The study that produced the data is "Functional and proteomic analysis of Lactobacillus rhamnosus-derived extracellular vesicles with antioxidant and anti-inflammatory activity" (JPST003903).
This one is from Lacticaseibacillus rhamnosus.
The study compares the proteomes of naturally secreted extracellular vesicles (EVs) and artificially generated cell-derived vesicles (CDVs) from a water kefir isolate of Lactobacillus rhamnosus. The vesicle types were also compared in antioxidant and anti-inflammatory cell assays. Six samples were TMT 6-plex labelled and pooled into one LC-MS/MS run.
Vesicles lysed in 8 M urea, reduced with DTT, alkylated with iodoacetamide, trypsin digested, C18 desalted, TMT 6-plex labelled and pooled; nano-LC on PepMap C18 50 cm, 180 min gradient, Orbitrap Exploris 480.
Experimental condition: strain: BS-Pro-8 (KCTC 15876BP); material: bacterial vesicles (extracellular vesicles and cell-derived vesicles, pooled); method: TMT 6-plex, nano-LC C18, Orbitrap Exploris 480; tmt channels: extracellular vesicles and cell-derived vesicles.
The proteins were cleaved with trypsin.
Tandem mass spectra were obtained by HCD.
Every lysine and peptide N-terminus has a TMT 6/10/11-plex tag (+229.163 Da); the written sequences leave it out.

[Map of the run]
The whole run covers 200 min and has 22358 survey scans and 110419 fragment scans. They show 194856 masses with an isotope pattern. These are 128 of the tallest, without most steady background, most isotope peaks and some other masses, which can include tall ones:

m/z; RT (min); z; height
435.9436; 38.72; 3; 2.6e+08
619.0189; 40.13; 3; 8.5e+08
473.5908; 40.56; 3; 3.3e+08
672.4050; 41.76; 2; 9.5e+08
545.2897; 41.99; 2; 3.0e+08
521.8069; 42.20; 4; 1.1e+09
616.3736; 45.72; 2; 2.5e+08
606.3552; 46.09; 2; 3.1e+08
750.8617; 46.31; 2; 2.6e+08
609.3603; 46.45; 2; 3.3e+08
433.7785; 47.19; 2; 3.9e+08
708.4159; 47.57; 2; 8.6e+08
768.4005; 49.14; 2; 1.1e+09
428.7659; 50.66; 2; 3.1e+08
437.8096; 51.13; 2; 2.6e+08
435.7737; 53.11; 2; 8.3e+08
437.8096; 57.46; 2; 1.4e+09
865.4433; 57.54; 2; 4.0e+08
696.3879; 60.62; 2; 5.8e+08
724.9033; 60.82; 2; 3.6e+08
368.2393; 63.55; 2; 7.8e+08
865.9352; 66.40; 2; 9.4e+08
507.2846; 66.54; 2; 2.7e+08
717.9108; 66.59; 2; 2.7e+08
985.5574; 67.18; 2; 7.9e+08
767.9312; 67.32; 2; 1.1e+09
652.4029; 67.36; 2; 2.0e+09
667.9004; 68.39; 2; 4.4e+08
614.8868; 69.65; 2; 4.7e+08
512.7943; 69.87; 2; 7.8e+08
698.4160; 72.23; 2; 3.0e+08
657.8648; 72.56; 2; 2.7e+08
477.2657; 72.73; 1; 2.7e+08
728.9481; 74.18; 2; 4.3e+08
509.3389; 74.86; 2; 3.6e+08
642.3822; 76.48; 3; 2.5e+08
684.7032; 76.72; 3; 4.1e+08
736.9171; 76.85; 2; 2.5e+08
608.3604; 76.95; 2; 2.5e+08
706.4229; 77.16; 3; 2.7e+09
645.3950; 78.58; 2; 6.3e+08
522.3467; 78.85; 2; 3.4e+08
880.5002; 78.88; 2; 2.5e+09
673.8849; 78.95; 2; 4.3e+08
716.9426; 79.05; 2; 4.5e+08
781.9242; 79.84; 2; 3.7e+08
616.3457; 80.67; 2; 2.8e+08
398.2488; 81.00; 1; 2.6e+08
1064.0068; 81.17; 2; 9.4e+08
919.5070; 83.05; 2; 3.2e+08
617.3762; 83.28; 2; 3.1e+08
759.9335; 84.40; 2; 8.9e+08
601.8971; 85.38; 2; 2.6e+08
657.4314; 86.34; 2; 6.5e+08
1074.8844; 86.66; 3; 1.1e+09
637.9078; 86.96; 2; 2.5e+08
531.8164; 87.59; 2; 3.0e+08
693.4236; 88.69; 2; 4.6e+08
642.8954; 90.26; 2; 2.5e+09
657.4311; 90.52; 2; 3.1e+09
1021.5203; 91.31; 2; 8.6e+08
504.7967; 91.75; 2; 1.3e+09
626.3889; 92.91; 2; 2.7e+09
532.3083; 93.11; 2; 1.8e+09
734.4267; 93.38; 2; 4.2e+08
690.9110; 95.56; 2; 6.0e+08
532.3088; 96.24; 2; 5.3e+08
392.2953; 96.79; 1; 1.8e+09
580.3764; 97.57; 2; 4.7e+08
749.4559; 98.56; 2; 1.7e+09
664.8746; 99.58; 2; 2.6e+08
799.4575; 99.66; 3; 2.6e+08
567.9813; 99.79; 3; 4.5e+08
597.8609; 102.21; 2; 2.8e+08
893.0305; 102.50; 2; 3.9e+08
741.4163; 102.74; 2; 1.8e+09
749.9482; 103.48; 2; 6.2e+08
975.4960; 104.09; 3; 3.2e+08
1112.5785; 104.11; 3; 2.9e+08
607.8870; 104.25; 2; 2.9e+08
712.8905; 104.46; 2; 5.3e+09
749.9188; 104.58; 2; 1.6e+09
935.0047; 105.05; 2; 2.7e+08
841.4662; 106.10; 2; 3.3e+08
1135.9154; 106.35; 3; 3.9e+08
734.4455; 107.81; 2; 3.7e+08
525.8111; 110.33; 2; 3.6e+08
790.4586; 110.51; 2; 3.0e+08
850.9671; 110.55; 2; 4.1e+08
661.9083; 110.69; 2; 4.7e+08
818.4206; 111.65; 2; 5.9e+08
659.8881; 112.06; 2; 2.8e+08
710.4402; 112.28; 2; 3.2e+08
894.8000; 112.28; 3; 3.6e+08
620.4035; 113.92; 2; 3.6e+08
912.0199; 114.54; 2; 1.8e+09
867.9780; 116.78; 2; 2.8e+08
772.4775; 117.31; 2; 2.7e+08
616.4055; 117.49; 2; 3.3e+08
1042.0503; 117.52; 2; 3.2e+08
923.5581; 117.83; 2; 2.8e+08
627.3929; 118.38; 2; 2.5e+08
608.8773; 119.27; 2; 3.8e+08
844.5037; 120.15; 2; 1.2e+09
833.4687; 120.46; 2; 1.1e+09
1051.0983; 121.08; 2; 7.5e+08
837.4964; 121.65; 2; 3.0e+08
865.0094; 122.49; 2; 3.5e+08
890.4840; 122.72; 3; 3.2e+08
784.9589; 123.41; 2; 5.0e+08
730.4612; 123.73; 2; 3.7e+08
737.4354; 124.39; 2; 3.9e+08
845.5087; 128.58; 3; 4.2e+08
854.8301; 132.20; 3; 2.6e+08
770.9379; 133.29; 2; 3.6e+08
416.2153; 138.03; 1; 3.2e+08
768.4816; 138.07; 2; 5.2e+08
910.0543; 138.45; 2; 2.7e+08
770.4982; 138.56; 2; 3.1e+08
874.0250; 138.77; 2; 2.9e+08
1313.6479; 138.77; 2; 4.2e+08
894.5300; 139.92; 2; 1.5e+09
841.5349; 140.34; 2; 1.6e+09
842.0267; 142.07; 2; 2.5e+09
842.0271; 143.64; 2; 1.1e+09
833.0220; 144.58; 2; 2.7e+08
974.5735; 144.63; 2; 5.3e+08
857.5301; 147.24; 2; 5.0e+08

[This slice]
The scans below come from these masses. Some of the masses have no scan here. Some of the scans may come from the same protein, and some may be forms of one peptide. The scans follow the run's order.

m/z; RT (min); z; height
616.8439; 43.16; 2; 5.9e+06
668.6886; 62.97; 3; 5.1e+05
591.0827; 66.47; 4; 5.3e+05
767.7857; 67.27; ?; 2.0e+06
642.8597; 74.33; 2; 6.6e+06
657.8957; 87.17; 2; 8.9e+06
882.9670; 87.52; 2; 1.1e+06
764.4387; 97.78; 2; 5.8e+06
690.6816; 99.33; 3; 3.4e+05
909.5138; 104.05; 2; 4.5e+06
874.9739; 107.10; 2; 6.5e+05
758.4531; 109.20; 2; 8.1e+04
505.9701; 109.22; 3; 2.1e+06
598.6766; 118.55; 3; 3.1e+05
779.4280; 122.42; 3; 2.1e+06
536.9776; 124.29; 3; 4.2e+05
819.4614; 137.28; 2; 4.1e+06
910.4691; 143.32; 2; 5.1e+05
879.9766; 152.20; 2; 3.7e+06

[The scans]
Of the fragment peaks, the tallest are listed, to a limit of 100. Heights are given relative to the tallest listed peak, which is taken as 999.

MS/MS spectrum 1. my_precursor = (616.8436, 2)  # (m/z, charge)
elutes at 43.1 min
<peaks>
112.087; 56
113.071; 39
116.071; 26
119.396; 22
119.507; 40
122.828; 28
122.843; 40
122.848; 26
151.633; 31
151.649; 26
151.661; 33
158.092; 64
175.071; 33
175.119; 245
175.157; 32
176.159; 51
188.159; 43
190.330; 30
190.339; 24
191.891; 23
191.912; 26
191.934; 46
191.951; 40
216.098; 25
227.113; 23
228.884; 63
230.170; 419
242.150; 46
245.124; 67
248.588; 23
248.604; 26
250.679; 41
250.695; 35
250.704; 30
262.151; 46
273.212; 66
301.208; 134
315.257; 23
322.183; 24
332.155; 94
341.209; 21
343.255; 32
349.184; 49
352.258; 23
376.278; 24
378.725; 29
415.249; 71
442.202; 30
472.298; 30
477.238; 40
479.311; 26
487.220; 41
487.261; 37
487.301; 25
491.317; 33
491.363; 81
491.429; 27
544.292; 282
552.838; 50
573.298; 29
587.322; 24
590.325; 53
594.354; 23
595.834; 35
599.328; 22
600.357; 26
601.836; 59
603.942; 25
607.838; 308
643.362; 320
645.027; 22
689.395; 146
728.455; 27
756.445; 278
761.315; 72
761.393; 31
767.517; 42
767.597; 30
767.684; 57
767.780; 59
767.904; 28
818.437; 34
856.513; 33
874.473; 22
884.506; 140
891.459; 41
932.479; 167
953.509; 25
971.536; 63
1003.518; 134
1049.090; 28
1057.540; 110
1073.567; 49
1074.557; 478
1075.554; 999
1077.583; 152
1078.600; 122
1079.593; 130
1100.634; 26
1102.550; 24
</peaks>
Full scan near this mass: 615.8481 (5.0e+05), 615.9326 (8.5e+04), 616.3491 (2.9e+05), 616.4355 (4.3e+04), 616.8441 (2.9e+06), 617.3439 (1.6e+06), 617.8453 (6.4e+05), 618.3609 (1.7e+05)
ID: ANEVLQSSR [confident, 99%]
Peak identities:
175.119 → y1
262.151 → y2
349.184 → y3
477.238 → y4
590.325 → y5
689.395 → y6
818.437 → y7
932.479 → y8
301.208 → b1
415.249 → b2
544.292 → b3
643.362 → b4
756.445 → b5
884.506 → b6
971.536 → b7
158.092 → y1-NH3
245.124 → y2-NH3
332.155 → y3-NH3
573.298 → y5-NH3
273.212 → a1
728.455 → a5
856.513 → a6
607.838 → p-H2O(2+)
112.087 → R-NH3 immonium
230.170 → whole tag

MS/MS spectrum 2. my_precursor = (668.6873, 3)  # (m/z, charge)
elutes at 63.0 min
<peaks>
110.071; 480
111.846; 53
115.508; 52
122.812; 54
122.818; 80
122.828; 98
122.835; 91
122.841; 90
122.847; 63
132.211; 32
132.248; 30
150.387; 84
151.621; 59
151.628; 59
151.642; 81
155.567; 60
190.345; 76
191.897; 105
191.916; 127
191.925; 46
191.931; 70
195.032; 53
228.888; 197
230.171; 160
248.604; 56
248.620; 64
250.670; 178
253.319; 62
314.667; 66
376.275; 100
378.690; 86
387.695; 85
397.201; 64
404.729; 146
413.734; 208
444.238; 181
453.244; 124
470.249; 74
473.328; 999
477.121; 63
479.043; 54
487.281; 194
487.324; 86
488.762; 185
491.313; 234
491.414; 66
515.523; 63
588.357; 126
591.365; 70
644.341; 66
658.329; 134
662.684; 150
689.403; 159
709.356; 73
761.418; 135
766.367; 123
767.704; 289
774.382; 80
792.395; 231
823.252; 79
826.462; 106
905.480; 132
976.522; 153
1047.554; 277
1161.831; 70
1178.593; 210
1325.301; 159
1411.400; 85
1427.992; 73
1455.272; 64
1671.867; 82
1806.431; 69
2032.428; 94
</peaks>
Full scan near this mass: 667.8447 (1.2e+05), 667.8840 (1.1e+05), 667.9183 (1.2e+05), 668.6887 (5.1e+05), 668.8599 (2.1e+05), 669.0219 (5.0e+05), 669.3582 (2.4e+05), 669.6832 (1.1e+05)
ID: GTESSTLAAMHTDPK [confident, 99%]
Peak identities:
376.275 → y1
473.328 → y2
588.357 → y3
689.403 → y4
826.462 → y5
413.734 → y5(2+)
792.395 → b6
905.480 → b7
976.522 → b8
1047.554 → b9
1178.593 → b10
658.329 → b11(2+)
766.367 → b13(2+)
404.729 → y5-H2O(2+)
470.249 → y6-H2O(2+)
774.382 → b6-H2O
662.684 → p-H2O(3+)
110.071 → H immonium
230.171 → whole tag

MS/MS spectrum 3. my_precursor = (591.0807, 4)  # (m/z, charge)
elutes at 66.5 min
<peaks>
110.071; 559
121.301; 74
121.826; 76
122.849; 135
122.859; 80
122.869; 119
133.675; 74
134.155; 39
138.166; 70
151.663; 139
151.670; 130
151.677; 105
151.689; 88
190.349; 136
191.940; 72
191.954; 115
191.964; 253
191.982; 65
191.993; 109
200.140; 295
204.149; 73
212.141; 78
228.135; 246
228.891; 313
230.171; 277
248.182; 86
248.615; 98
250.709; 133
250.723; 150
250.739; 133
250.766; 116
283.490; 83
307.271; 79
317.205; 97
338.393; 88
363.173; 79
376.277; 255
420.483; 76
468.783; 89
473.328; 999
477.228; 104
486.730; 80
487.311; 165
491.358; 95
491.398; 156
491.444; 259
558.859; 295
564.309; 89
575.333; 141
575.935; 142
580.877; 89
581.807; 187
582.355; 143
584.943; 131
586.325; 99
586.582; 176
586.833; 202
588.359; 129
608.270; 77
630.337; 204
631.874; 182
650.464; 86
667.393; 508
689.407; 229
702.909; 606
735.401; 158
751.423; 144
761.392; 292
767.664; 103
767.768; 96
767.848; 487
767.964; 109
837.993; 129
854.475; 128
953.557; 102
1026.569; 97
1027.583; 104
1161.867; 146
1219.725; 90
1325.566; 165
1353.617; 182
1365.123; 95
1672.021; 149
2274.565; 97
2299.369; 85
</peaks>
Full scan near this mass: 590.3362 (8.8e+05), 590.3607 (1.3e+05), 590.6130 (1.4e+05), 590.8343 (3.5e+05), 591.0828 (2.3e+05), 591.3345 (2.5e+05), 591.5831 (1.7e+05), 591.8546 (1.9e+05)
Against scan 2, the neutral mass is about 357.25 Da heavier. Recurring here: that scan's y1, y2, y3 and y4.
ID: KGTESSTLAAMHTDPK [fairly confident, 95%]
Peak identities:
376.277 → y1
473.328 → y2
588.359 → y3
689.407 → y4
575.333 → b7(2+)
631.874 → b8(2+)
667.393 → b9(2+)
702.909 → b10(2+)
630.337 → b14(3+)
586.582 → p-H2O(4+)
586.833 → p-NH3(4+)
110.071 → H immonium
230.171 → whole tag

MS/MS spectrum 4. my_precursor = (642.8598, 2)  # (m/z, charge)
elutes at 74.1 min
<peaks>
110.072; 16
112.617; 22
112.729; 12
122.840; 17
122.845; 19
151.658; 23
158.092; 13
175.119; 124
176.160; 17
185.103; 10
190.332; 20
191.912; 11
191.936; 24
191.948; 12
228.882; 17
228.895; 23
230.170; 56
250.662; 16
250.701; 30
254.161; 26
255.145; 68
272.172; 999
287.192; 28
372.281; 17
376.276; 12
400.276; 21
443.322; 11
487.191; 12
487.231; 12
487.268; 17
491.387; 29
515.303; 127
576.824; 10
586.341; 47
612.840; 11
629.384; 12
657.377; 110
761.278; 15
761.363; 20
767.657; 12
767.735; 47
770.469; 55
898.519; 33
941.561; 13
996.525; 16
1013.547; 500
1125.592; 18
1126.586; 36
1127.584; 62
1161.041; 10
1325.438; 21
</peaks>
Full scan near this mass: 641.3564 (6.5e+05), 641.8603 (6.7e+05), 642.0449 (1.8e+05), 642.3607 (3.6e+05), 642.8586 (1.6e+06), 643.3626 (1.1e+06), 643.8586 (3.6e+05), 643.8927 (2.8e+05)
ID: GLDAALQDPR [confident, 99%]
Peak identities:
175.119 → y1
272.172 → y2
287.192 → b1
400.276 → b2
515.303 → b3
586.341 → b4
657.377 → b5
898.519 → b7
1013.547 → b8
158.092 → y1-NH3
254.161 → y2-H2O
255.145 → y2-NH3
996.525 → b8-NH3
372.281 → a2
629.384 → a5
230.170 → whole tag

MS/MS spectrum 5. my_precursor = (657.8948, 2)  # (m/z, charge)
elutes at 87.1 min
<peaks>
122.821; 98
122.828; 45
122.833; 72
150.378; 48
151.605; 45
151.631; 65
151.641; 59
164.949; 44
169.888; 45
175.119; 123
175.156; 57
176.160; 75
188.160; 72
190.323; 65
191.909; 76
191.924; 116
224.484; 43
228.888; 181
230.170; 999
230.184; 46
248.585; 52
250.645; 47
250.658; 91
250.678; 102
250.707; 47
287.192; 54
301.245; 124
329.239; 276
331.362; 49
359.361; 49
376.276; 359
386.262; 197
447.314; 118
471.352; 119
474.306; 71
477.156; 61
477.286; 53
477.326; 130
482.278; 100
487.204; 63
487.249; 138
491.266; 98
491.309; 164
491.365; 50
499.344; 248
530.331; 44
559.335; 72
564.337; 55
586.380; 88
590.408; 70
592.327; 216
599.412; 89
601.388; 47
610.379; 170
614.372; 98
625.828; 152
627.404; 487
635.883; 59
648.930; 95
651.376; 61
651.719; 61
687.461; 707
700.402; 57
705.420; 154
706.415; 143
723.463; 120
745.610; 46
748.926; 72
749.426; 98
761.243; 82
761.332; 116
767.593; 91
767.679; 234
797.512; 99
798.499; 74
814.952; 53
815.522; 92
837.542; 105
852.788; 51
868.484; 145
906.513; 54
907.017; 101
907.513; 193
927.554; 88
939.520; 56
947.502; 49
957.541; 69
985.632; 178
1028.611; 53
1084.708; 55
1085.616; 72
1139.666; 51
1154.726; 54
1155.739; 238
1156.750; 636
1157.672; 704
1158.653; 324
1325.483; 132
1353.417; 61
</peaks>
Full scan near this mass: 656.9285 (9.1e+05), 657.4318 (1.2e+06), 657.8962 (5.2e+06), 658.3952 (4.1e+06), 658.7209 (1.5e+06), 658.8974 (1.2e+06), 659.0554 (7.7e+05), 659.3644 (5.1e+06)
ID: GTGFIYAK [fairly confident, 90%]
Peak identities:
376.276 → y1
447.314 → y2
610.379 → y3
723.463 → y4
927.554 → y6
1028.611 → y7
287.192 → b1
592.327 → b4
705.420 → b5
868.484 → b6
939.520 → b7
564.337 → a4
230.170 → whole tag
Looks chimeric with: VGIQPITK (2+), giving b2 386.262, y2 477.326, b3 499.344, y3 590.408, b4 627.404, y4 687.461, y5 815.522, b6 837.542, y7 985.632

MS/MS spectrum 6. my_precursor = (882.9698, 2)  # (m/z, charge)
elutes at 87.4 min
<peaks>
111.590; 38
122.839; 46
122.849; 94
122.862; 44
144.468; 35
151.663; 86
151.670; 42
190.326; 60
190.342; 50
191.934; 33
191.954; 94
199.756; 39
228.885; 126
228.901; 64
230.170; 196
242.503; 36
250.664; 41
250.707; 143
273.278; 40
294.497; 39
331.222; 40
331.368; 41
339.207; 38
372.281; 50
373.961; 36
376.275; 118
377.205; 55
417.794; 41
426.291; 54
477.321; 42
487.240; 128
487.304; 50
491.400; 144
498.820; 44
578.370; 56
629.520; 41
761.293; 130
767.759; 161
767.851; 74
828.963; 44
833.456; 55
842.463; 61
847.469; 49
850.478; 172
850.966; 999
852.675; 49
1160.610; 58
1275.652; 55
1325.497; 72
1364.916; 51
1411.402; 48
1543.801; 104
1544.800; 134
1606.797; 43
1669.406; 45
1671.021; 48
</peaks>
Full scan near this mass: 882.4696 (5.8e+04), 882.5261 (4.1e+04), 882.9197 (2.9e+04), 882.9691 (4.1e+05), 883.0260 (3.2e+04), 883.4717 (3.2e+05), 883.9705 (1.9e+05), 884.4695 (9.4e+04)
ID: M(ox)IYFDNSATTK [fairly confident, 90%]
Peak identities:
376.275 → y1
477.321 → y2
578.370 → y3
850.478 → y6
377.205 → b1
833.456 → y6-NH3
426.291 → b2-CH4SO
850.966 → p-CH4SO(2+)
230.170 → whole tag

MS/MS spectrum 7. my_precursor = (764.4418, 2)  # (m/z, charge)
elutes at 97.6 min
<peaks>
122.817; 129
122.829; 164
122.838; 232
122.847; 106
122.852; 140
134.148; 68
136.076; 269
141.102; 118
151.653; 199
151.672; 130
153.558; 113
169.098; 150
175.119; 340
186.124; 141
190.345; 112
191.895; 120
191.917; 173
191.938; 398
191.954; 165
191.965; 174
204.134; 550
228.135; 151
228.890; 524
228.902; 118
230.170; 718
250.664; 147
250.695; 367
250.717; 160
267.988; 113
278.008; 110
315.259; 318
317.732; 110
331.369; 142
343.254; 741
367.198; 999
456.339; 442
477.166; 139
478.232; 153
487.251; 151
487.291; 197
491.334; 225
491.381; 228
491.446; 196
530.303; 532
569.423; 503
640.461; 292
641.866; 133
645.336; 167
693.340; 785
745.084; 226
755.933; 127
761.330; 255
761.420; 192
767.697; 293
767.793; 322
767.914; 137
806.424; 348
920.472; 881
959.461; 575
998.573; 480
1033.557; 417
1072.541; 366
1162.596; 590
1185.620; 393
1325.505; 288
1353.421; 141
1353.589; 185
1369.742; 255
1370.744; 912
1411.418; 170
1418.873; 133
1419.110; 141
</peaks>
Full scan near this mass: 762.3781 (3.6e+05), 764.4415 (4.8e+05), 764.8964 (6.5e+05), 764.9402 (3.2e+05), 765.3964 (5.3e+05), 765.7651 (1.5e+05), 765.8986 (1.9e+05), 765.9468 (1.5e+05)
ID: LLLANEDANVAR [confident, 99%]
Peak identities:
175.119 → y1
530.303 → y5
645.336 → y6
959.461 → y9
1072.541 → y10
1185.620 → y11
343.254 → b1
456.339 → b2
569.423 → b3
640.461 → b4
998.573 → b7
315.259 → a1
755.933 → p-NH3(2+)
230.170 → whole tag

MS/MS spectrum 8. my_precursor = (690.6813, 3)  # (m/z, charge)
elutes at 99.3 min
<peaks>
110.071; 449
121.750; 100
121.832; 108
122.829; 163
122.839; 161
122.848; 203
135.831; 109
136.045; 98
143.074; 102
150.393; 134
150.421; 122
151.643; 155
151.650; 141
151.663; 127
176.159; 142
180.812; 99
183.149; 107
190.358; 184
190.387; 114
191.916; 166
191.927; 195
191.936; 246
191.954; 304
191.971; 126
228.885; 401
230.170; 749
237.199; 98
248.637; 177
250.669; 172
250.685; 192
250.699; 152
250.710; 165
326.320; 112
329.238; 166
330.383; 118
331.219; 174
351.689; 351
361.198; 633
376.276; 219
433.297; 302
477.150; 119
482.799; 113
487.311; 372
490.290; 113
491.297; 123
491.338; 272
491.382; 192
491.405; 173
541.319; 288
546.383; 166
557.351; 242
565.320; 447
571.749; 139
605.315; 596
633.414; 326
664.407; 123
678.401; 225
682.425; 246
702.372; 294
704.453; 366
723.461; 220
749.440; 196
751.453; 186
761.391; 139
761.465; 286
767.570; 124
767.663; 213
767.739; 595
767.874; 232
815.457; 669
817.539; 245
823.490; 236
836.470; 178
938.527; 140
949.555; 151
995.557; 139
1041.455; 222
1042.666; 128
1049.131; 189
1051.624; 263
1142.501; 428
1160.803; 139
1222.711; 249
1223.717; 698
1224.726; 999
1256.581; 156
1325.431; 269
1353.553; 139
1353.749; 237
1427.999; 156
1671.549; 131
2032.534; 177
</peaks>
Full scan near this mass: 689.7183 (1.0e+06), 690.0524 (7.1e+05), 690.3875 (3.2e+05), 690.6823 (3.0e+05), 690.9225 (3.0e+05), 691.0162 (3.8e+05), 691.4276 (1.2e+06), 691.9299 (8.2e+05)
ID: M(ox)LDPLLTGGGQEHDWR [fairly confident, 90%]
Peak identities:
361.198 → y2
1041.455 → y9
1142.501 → y10
571.749 → y10(2+)
490.290 → b2
605.315 → b3
702.372 → b4
815.457 → b5
541.319 → b3-CH4SO
751.453 → b5-CH4SO
110.071 → H immonium
230.170 → whole tag
Looks chimeric with: TAYLASIGK (2+), giving y1 376.276, y2 433.297, y3 546.383, b3 565.320, y4 633.414, b4 678.401, y5 704.453, b5 749.440, y6 817.539, b6 836.470, b7 949.555

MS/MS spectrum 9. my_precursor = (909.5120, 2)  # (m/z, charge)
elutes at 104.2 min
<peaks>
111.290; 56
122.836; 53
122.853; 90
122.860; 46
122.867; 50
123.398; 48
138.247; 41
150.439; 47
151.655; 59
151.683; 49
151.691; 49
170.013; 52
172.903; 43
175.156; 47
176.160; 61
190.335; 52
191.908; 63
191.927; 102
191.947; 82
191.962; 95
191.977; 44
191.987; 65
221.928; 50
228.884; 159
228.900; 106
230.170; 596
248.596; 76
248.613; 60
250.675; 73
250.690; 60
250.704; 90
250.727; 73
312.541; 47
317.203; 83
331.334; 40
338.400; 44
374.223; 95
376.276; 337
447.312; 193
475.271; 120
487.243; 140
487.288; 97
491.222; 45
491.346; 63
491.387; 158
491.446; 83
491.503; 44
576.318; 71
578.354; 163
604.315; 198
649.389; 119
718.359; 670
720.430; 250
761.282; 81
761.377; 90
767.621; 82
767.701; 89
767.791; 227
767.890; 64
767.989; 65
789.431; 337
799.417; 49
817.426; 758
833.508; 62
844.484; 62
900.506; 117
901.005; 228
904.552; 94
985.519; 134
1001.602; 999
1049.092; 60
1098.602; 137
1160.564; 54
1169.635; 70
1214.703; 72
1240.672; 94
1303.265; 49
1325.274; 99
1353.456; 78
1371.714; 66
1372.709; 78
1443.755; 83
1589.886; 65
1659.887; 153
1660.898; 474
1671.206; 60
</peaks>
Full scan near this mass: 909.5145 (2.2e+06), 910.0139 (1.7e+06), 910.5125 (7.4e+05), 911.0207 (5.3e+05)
ID: SGTENVPAIAAMAK [confident, 99%]
Peak identities:
376.276 → y1
447.312 → y2
578.354 → y3
649.389 → y4
720.430 → y5
833.508 → y6
904.552 → y7
1001.602 → y8
1214.703 → y10
317.203 → b1
374.223 → b2
475.271 → b3
604.315 → b4
718.359 → b5
817.426 → b6
985.519 → b8
1098.602 → b9
1169.635 → b10
1240.672 → b11
1371.714 → b12
799.417 → b6-H2O
576.318 → a4
789.431 → a6
900.506 → p-H2O(2+)
901.005 → p-NH3(2+)
230.170 → whole tag
1372.709 → b12 iso1

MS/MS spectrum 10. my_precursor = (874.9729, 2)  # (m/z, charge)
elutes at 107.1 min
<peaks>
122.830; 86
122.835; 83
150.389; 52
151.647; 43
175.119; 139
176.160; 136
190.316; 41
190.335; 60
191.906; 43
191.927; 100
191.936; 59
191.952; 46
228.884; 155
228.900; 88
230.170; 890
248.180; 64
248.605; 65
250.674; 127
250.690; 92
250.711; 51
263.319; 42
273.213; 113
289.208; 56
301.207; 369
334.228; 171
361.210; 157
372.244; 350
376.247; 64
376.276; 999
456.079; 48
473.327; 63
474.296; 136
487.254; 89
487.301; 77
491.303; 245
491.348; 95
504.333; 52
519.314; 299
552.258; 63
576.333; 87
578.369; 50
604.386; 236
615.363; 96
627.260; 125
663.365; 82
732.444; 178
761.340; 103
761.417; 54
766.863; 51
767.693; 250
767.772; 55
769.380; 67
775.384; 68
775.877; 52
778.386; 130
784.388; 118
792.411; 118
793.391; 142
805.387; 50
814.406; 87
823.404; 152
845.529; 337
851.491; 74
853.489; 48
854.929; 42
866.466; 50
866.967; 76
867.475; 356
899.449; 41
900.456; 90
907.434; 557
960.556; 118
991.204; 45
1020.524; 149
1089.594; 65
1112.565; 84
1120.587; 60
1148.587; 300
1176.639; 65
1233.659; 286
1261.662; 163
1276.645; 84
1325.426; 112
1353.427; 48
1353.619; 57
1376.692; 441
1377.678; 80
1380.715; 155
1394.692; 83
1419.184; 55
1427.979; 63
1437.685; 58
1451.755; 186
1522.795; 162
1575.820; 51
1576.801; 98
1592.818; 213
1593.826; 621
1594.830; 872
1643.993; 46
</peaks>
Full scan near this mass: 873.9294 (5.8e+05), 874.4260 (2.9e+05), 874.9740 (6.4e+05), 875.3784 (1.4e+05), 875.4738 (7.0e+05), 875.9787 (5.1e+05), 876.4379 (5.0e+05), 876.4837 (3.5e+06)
Relative to scan 6, the neutral mass is about 15.99 Da lighter. Shared peaks include scan 6's y1 and y3. Moved by the same mass: that scan's b1 to 361.210.
ID: MIYFDNSATTK [fairly confident, 90%]
Peak identities:
376.276 → y1
578.369 → y3
1112.565 → y8
361.210 → b1
474.296 → b2
899.449 → b5
866.466 → p-NH3(2+)
230.170 → whole tag
866.967 → p-NH3(2+) iso1

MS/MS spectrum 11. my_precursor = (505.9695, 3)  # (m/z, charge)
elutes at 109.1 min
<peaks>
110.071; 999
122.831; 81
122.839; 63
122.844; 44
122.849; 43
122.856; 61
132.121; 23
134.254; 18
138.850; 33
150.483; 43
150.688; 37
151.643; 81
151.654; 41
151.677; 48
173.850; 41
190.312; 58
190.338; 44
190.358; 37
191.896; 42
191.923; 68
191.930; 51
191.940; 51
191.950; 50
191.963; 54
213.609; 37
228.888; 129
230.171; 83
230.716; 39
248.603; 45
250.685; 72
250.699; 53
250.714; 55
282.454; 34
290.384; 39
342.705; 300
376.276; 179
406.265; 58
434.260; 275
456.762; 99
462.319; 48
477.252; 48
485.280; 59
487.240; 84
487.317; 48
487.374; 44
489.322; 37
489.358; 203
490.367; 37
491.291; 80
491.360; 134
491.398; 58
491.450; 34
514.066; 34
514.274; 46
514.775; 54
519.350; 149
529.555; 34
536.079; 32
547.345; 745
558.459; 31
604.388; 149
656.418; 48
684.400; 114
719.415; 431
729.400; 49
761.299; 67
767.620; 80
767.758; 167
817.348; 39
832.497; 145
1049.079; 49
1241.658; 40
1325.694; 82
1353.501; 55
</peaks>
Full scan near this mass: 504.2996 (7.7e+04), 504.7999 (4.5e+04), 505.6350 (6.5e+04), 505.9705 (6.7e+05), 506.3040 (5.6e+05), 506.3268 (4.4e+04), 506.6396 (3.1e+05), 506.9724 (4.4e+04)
ID: GFIHIDDLK [confident, 99%]
Peak identities:
376.276 → y1
489.358 → y2
604.388 → y3
719.415 → y4
832.497 → y5
485.280 → y6(2+)
434.260 → b2
547.345 → b3
684.400 → b4
342.705 → b4(2+)
456.762 → b6(2+)
514.274 → b7(2+)
406.265 → a2
519.350 → a3
110.071 → H immonium
230.171 → whole tag
514.775 → b7(2+) iso1

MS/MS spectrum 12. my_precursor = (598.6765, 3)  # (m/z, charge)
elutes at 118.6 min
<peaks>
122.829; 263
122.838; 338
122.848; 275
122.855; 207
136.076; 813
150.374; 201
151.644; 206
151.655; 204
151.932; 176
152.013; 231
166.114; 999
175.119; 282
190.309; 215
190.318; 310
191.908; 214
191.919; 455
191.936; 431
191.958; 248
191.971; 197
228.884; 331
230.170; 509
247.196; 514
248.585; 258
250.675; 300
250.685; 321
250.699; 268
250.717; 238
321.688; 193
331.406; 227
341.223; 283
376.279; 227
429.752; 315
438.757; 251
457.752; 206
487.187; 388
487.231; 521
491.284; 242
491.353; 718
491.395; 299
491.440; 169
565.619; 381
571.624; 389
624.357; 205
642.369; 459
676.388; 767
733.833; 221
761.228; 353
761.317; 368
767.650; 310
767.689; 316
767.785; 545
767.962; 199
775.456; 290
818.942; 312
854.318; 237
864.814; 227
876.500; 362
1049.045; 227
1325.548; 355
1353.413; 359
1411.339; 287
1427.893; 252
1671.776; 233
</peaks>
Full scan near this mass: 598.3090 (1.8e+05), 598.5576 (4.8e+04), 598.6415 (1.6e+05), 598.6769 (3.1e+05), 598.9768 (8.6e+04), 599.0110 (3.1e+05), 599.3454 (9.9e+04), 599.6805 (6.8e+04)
ID: LGFEVTYLPVDRR [leaning, 80%]; none of these [doubtful, 20%]
Peak identities:
175.119 → y1
166.114 → y2(2+)
642.369 → y5
321.688 → y5(2+)
676.388 → b4
775.456 → b5
876.500 → b6
624.357 → y5-H2O
136.076 → Y immonium
230.170 → whole tag

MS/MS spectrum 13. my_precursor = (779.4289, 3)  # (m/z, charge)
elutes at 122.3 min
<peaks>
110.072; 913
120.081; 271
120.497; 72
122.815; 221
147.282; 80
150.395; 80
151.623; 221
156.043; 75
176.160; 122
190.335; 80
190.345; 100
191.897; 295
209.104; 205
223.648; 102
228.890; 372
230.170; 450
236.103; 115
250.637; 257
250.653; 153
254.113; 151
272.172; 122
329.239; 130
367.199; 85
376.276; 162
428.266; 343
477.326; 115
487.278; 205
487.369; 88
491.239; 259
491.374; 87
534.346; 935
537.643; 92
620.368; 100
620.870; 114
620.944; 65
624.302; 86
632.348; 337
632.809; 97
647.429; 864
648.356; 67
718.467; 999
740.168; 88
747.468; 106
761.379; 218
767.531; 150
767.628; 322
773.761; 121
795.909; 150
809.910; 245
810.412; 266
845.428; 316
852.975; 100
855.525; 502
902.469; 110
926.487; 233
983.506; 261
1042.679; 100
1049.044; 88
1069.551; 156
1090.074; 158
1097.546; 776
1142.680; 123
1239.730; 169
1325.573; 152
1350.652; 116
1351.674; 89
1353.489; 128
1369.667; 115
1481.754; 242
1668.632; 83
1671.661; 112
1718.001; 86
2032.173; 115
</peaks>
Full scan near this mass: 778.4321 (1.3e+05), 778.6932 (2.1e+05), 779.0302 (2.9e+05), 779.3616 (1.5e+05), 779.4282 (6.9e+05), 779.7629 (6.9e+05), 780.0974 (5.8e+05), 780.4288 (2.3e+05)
ID: VSTDFFGNPSSLHALGTK [confident, 99%]
Peak identities:
376.276 → y1
477.326 → y2
534.346 → y3
647.429 → y4
718.467 → y5
855.525 → y6
428.266 → y6(2+)
1142.680 → y9
1239.730 → y10
620.368 → y10(2+)
852.975 → y14(2+)
329.239 → b1
632.348 → b4
926.487 → b6
983.506 → b7
1097.546 → b8
1481.754 → b12
809.910 → b13(2+)
845.428 → b14(2+)
1350.652 → b11-H2O
1069.551 → a8
773.761 → p-NH3(3+)
209.104 → int(HA)
110.072 → H immonium
120.081 → F immonium
230.170 → whole tag
620.870 → y10(2+) iso1
810.412 → b13(2+) iso1

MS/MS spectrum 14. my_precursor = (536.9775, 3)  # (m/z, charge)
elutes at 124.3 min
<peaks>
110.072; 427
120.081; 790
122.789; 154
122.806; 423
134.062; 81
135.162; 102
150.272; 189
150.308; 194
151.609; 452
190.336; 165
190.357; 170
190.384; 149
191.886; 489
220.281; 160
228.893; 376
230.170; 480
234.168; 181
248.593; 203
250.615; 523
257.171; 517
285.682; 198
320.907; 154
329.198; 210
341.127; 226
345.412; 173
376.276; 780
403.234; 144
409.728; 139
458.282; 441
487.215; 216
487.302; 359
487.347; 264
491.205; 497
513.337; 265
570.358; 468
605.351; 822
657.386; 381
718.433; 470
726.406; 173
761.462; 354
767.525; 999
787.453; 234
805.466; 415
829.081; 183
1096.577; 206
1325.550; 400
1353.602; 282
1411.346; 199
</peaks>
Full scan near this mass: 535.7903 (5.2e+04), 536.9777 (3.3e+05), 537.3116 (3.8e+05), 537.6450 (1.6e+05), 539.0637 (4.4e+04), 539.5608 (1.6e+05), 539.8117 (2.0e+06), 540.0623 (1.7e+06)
ID: IDFLSFSGHK [confident, 99%]
Peak identities:
376.276 → y1
513.337 → y2
257.171 → y2(2+)
570.358 → y3
285.682 → y3(2+)
657.386 → y4
329.198 → y4(2+)
458.282 → b2
605.351 → b3
718.433 → b4
805.466 → b5
787.453 → b5-H2O
110.072 → H immonium
120.081 → F immonium
230.170 → whole tag

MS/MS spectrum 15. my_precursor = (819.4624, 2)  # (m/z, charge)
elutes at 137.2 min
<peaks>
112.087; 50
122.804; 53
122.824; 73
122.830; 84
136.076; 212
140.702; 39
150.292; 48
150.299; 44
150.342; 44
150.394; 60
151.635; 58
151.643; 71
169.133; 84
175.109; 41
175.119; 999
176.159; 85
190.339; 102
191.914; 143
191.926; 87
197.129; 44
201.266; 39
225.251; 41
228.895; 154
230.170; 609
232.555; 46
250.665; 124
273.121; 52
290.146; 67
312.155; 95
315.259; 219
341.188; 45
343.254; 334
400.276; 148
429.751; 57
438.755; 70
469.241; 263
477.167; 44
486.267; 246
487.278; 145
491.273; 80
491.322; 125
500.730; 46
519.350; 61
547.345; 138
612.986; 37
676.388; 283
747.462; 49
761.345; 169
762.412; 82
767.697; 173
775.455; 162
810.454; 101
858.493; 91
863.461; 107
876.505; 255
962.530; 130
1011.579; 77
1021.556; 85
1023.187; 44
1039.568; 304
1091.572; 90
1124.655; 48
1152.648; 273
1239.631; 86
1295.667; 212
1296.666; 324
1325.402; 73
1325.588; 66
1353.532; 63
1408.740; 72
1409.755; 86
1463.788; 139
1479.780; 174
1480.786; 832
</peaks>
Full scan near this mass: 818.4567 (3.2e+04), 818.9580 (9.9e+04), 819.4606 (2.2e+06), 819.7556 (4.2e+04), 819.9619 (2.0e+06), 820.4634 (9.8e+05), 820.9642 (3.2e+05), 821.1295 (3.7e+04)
ID: LGFEVTYLPVDR [confident, 99%]
Peak identities:
175.119 → y1
290.146 → y2
486.267 → y4
762.412 → y6
863.461 → y7
962.530 → y8
1091.572 → y9
1295.667 → y11
343.254 → b1
400.276 → b2
547.345 → b3
676.388 → b4
775.455 → b5
876.505 → b6
1039.568 → b7
1152.648 → b8
1463.788 → b11
273.121 → y2-NH3
469.241 → y4-NH3
858.493 → b6-H2O
1021.556 → b7-H2O
315.259 → a1
519.350 → a3
747.462 → a5
1124.655 → a8
810.454 → p-H2O(2+)
169.133 → int(PV-CO)
197.129 → int(PV)
312.155 → int(PVD)
112.087 → R-NH3 immonium
136.076 → Y immonium
230.170 → whole tag
1296.666 → y11 iso1

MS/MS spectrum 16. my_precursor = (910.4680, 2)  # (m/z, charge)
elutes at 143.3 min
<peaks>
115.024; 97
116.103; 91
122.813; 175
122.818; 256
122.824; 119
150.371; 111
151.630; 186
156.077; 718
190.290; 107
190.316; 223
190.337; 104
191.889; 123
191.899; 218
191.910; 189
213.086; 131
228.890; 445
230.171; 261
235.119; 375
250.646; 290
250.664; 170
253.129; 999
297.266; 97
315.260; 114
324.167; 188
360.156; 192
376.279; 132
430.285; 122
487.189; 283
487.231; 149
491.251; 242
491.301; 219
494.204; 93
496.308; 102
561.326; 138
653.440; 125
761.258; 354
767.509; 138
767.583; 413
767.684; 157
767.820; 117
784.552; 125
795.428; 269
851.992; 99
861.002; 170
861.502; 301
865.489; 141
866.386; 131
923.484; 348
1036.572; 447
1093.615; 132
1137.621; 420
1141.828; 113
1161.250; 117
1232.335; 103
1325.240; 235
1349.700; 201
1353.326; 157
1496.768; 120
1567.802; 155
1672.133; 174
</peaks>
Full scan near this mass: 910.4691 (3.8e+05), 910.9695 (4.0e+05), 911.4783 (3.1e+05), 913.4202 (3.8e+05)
ID: VTMFSQLTPDFAPH [confident, 99%]
Peak identities:
156.077 → y1
253.129 → y2
324.167 → y3
430.285 → b2
561.326 → b3
795.428 → b5
923.484 → b6
1036.572 → b7
1137.621 → b8
1349.700 → b10
1496.768 → b11
1567.802 → b12
235.119 → y2-H2O
360.156 → int(PDF)
494.204 → int(MFSQ)
230.171 → whole tag

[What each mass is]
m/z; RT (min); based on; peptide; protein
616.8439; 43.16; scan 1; ANEVLQSSR; Cysteine desulfurase (A0AB74IDV5)
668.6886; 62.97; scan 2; GTESSTLAAMHTDPK; Cysteine desulfurase (A0AB74IDV5)
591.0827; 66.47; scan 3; KGTESSTLAAMHTDPK; Cysteine desulfurase (A0AB74IDV5)
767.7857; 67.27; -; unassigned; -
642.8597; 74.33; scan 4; GLDAALQDPR; Cysteine desulfurase (A0AB74IDV5)
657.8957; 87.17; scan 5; GTGFIYAK; Cysteine desulfurase (A0AB74IDV5)
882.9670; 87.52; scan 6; M(ox)IYFDNSATTK; Cysteine desulfurase (A0AB74IDV5)
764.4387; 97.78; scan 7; LLLANEDANVAR; Cysteine desulfurase (A0AB74IDV5)
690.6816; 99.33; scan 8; M(ox)LDPLLTGGGQEHDWR; Cysteine desulfurase (A0AB74IDV5)
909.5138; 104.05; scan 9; SGTENVPAIAAMAK; Cysteine desulfurase (A0AB74IDV5)
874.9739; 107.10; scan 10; MIYFDNSATTK; Cysteine desulfurase (A0AB74IDV5)
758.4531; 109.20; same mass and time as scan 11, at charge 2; GFIHIDDLK; Cysteine desulfurase (A0AB74IDV5)
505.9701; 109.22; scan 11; GFIHIDDLK; Cysteine desulfurase (A0AB74IDV5)
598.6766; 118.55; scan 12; LGFEVTYLPVDRR (uncertain); Cysteine desulfurase (A0AB74IDV5), if the peptide is right
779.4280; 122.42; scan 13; VSTDFFGNPSSLHALGTK; Cysteine desulfurase (A0AB74IDV5)
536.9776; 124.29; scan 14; IDFLSFSGHK; Cysteine desulfurase (A0AB74IDV5)
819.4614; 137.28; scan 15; LGFEVTYLPVDR; Cysteine desulfurase (A0AB74IDV5)
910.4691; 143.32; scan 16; VTMFSQLTPDFAPH; Cysteine desulfurase (A0AB74IDV5)
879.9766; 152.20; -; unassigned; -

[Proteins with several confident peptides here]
- Scans 1, 2, 3, 4, 5, 6, 7, 8, 9, 10, 11, 13, 14, 15 and 16: 14 peptides of Cysteine desulfurase (E6L36_08450, A0AB74IDV5). These scans cover residues 1-11, 23-49, 111-122, 124-132, 183-202, 208-215, 219-248, 252-263, 281-294 and 329-344 of its 385 residues. Scan 12 may belong here too.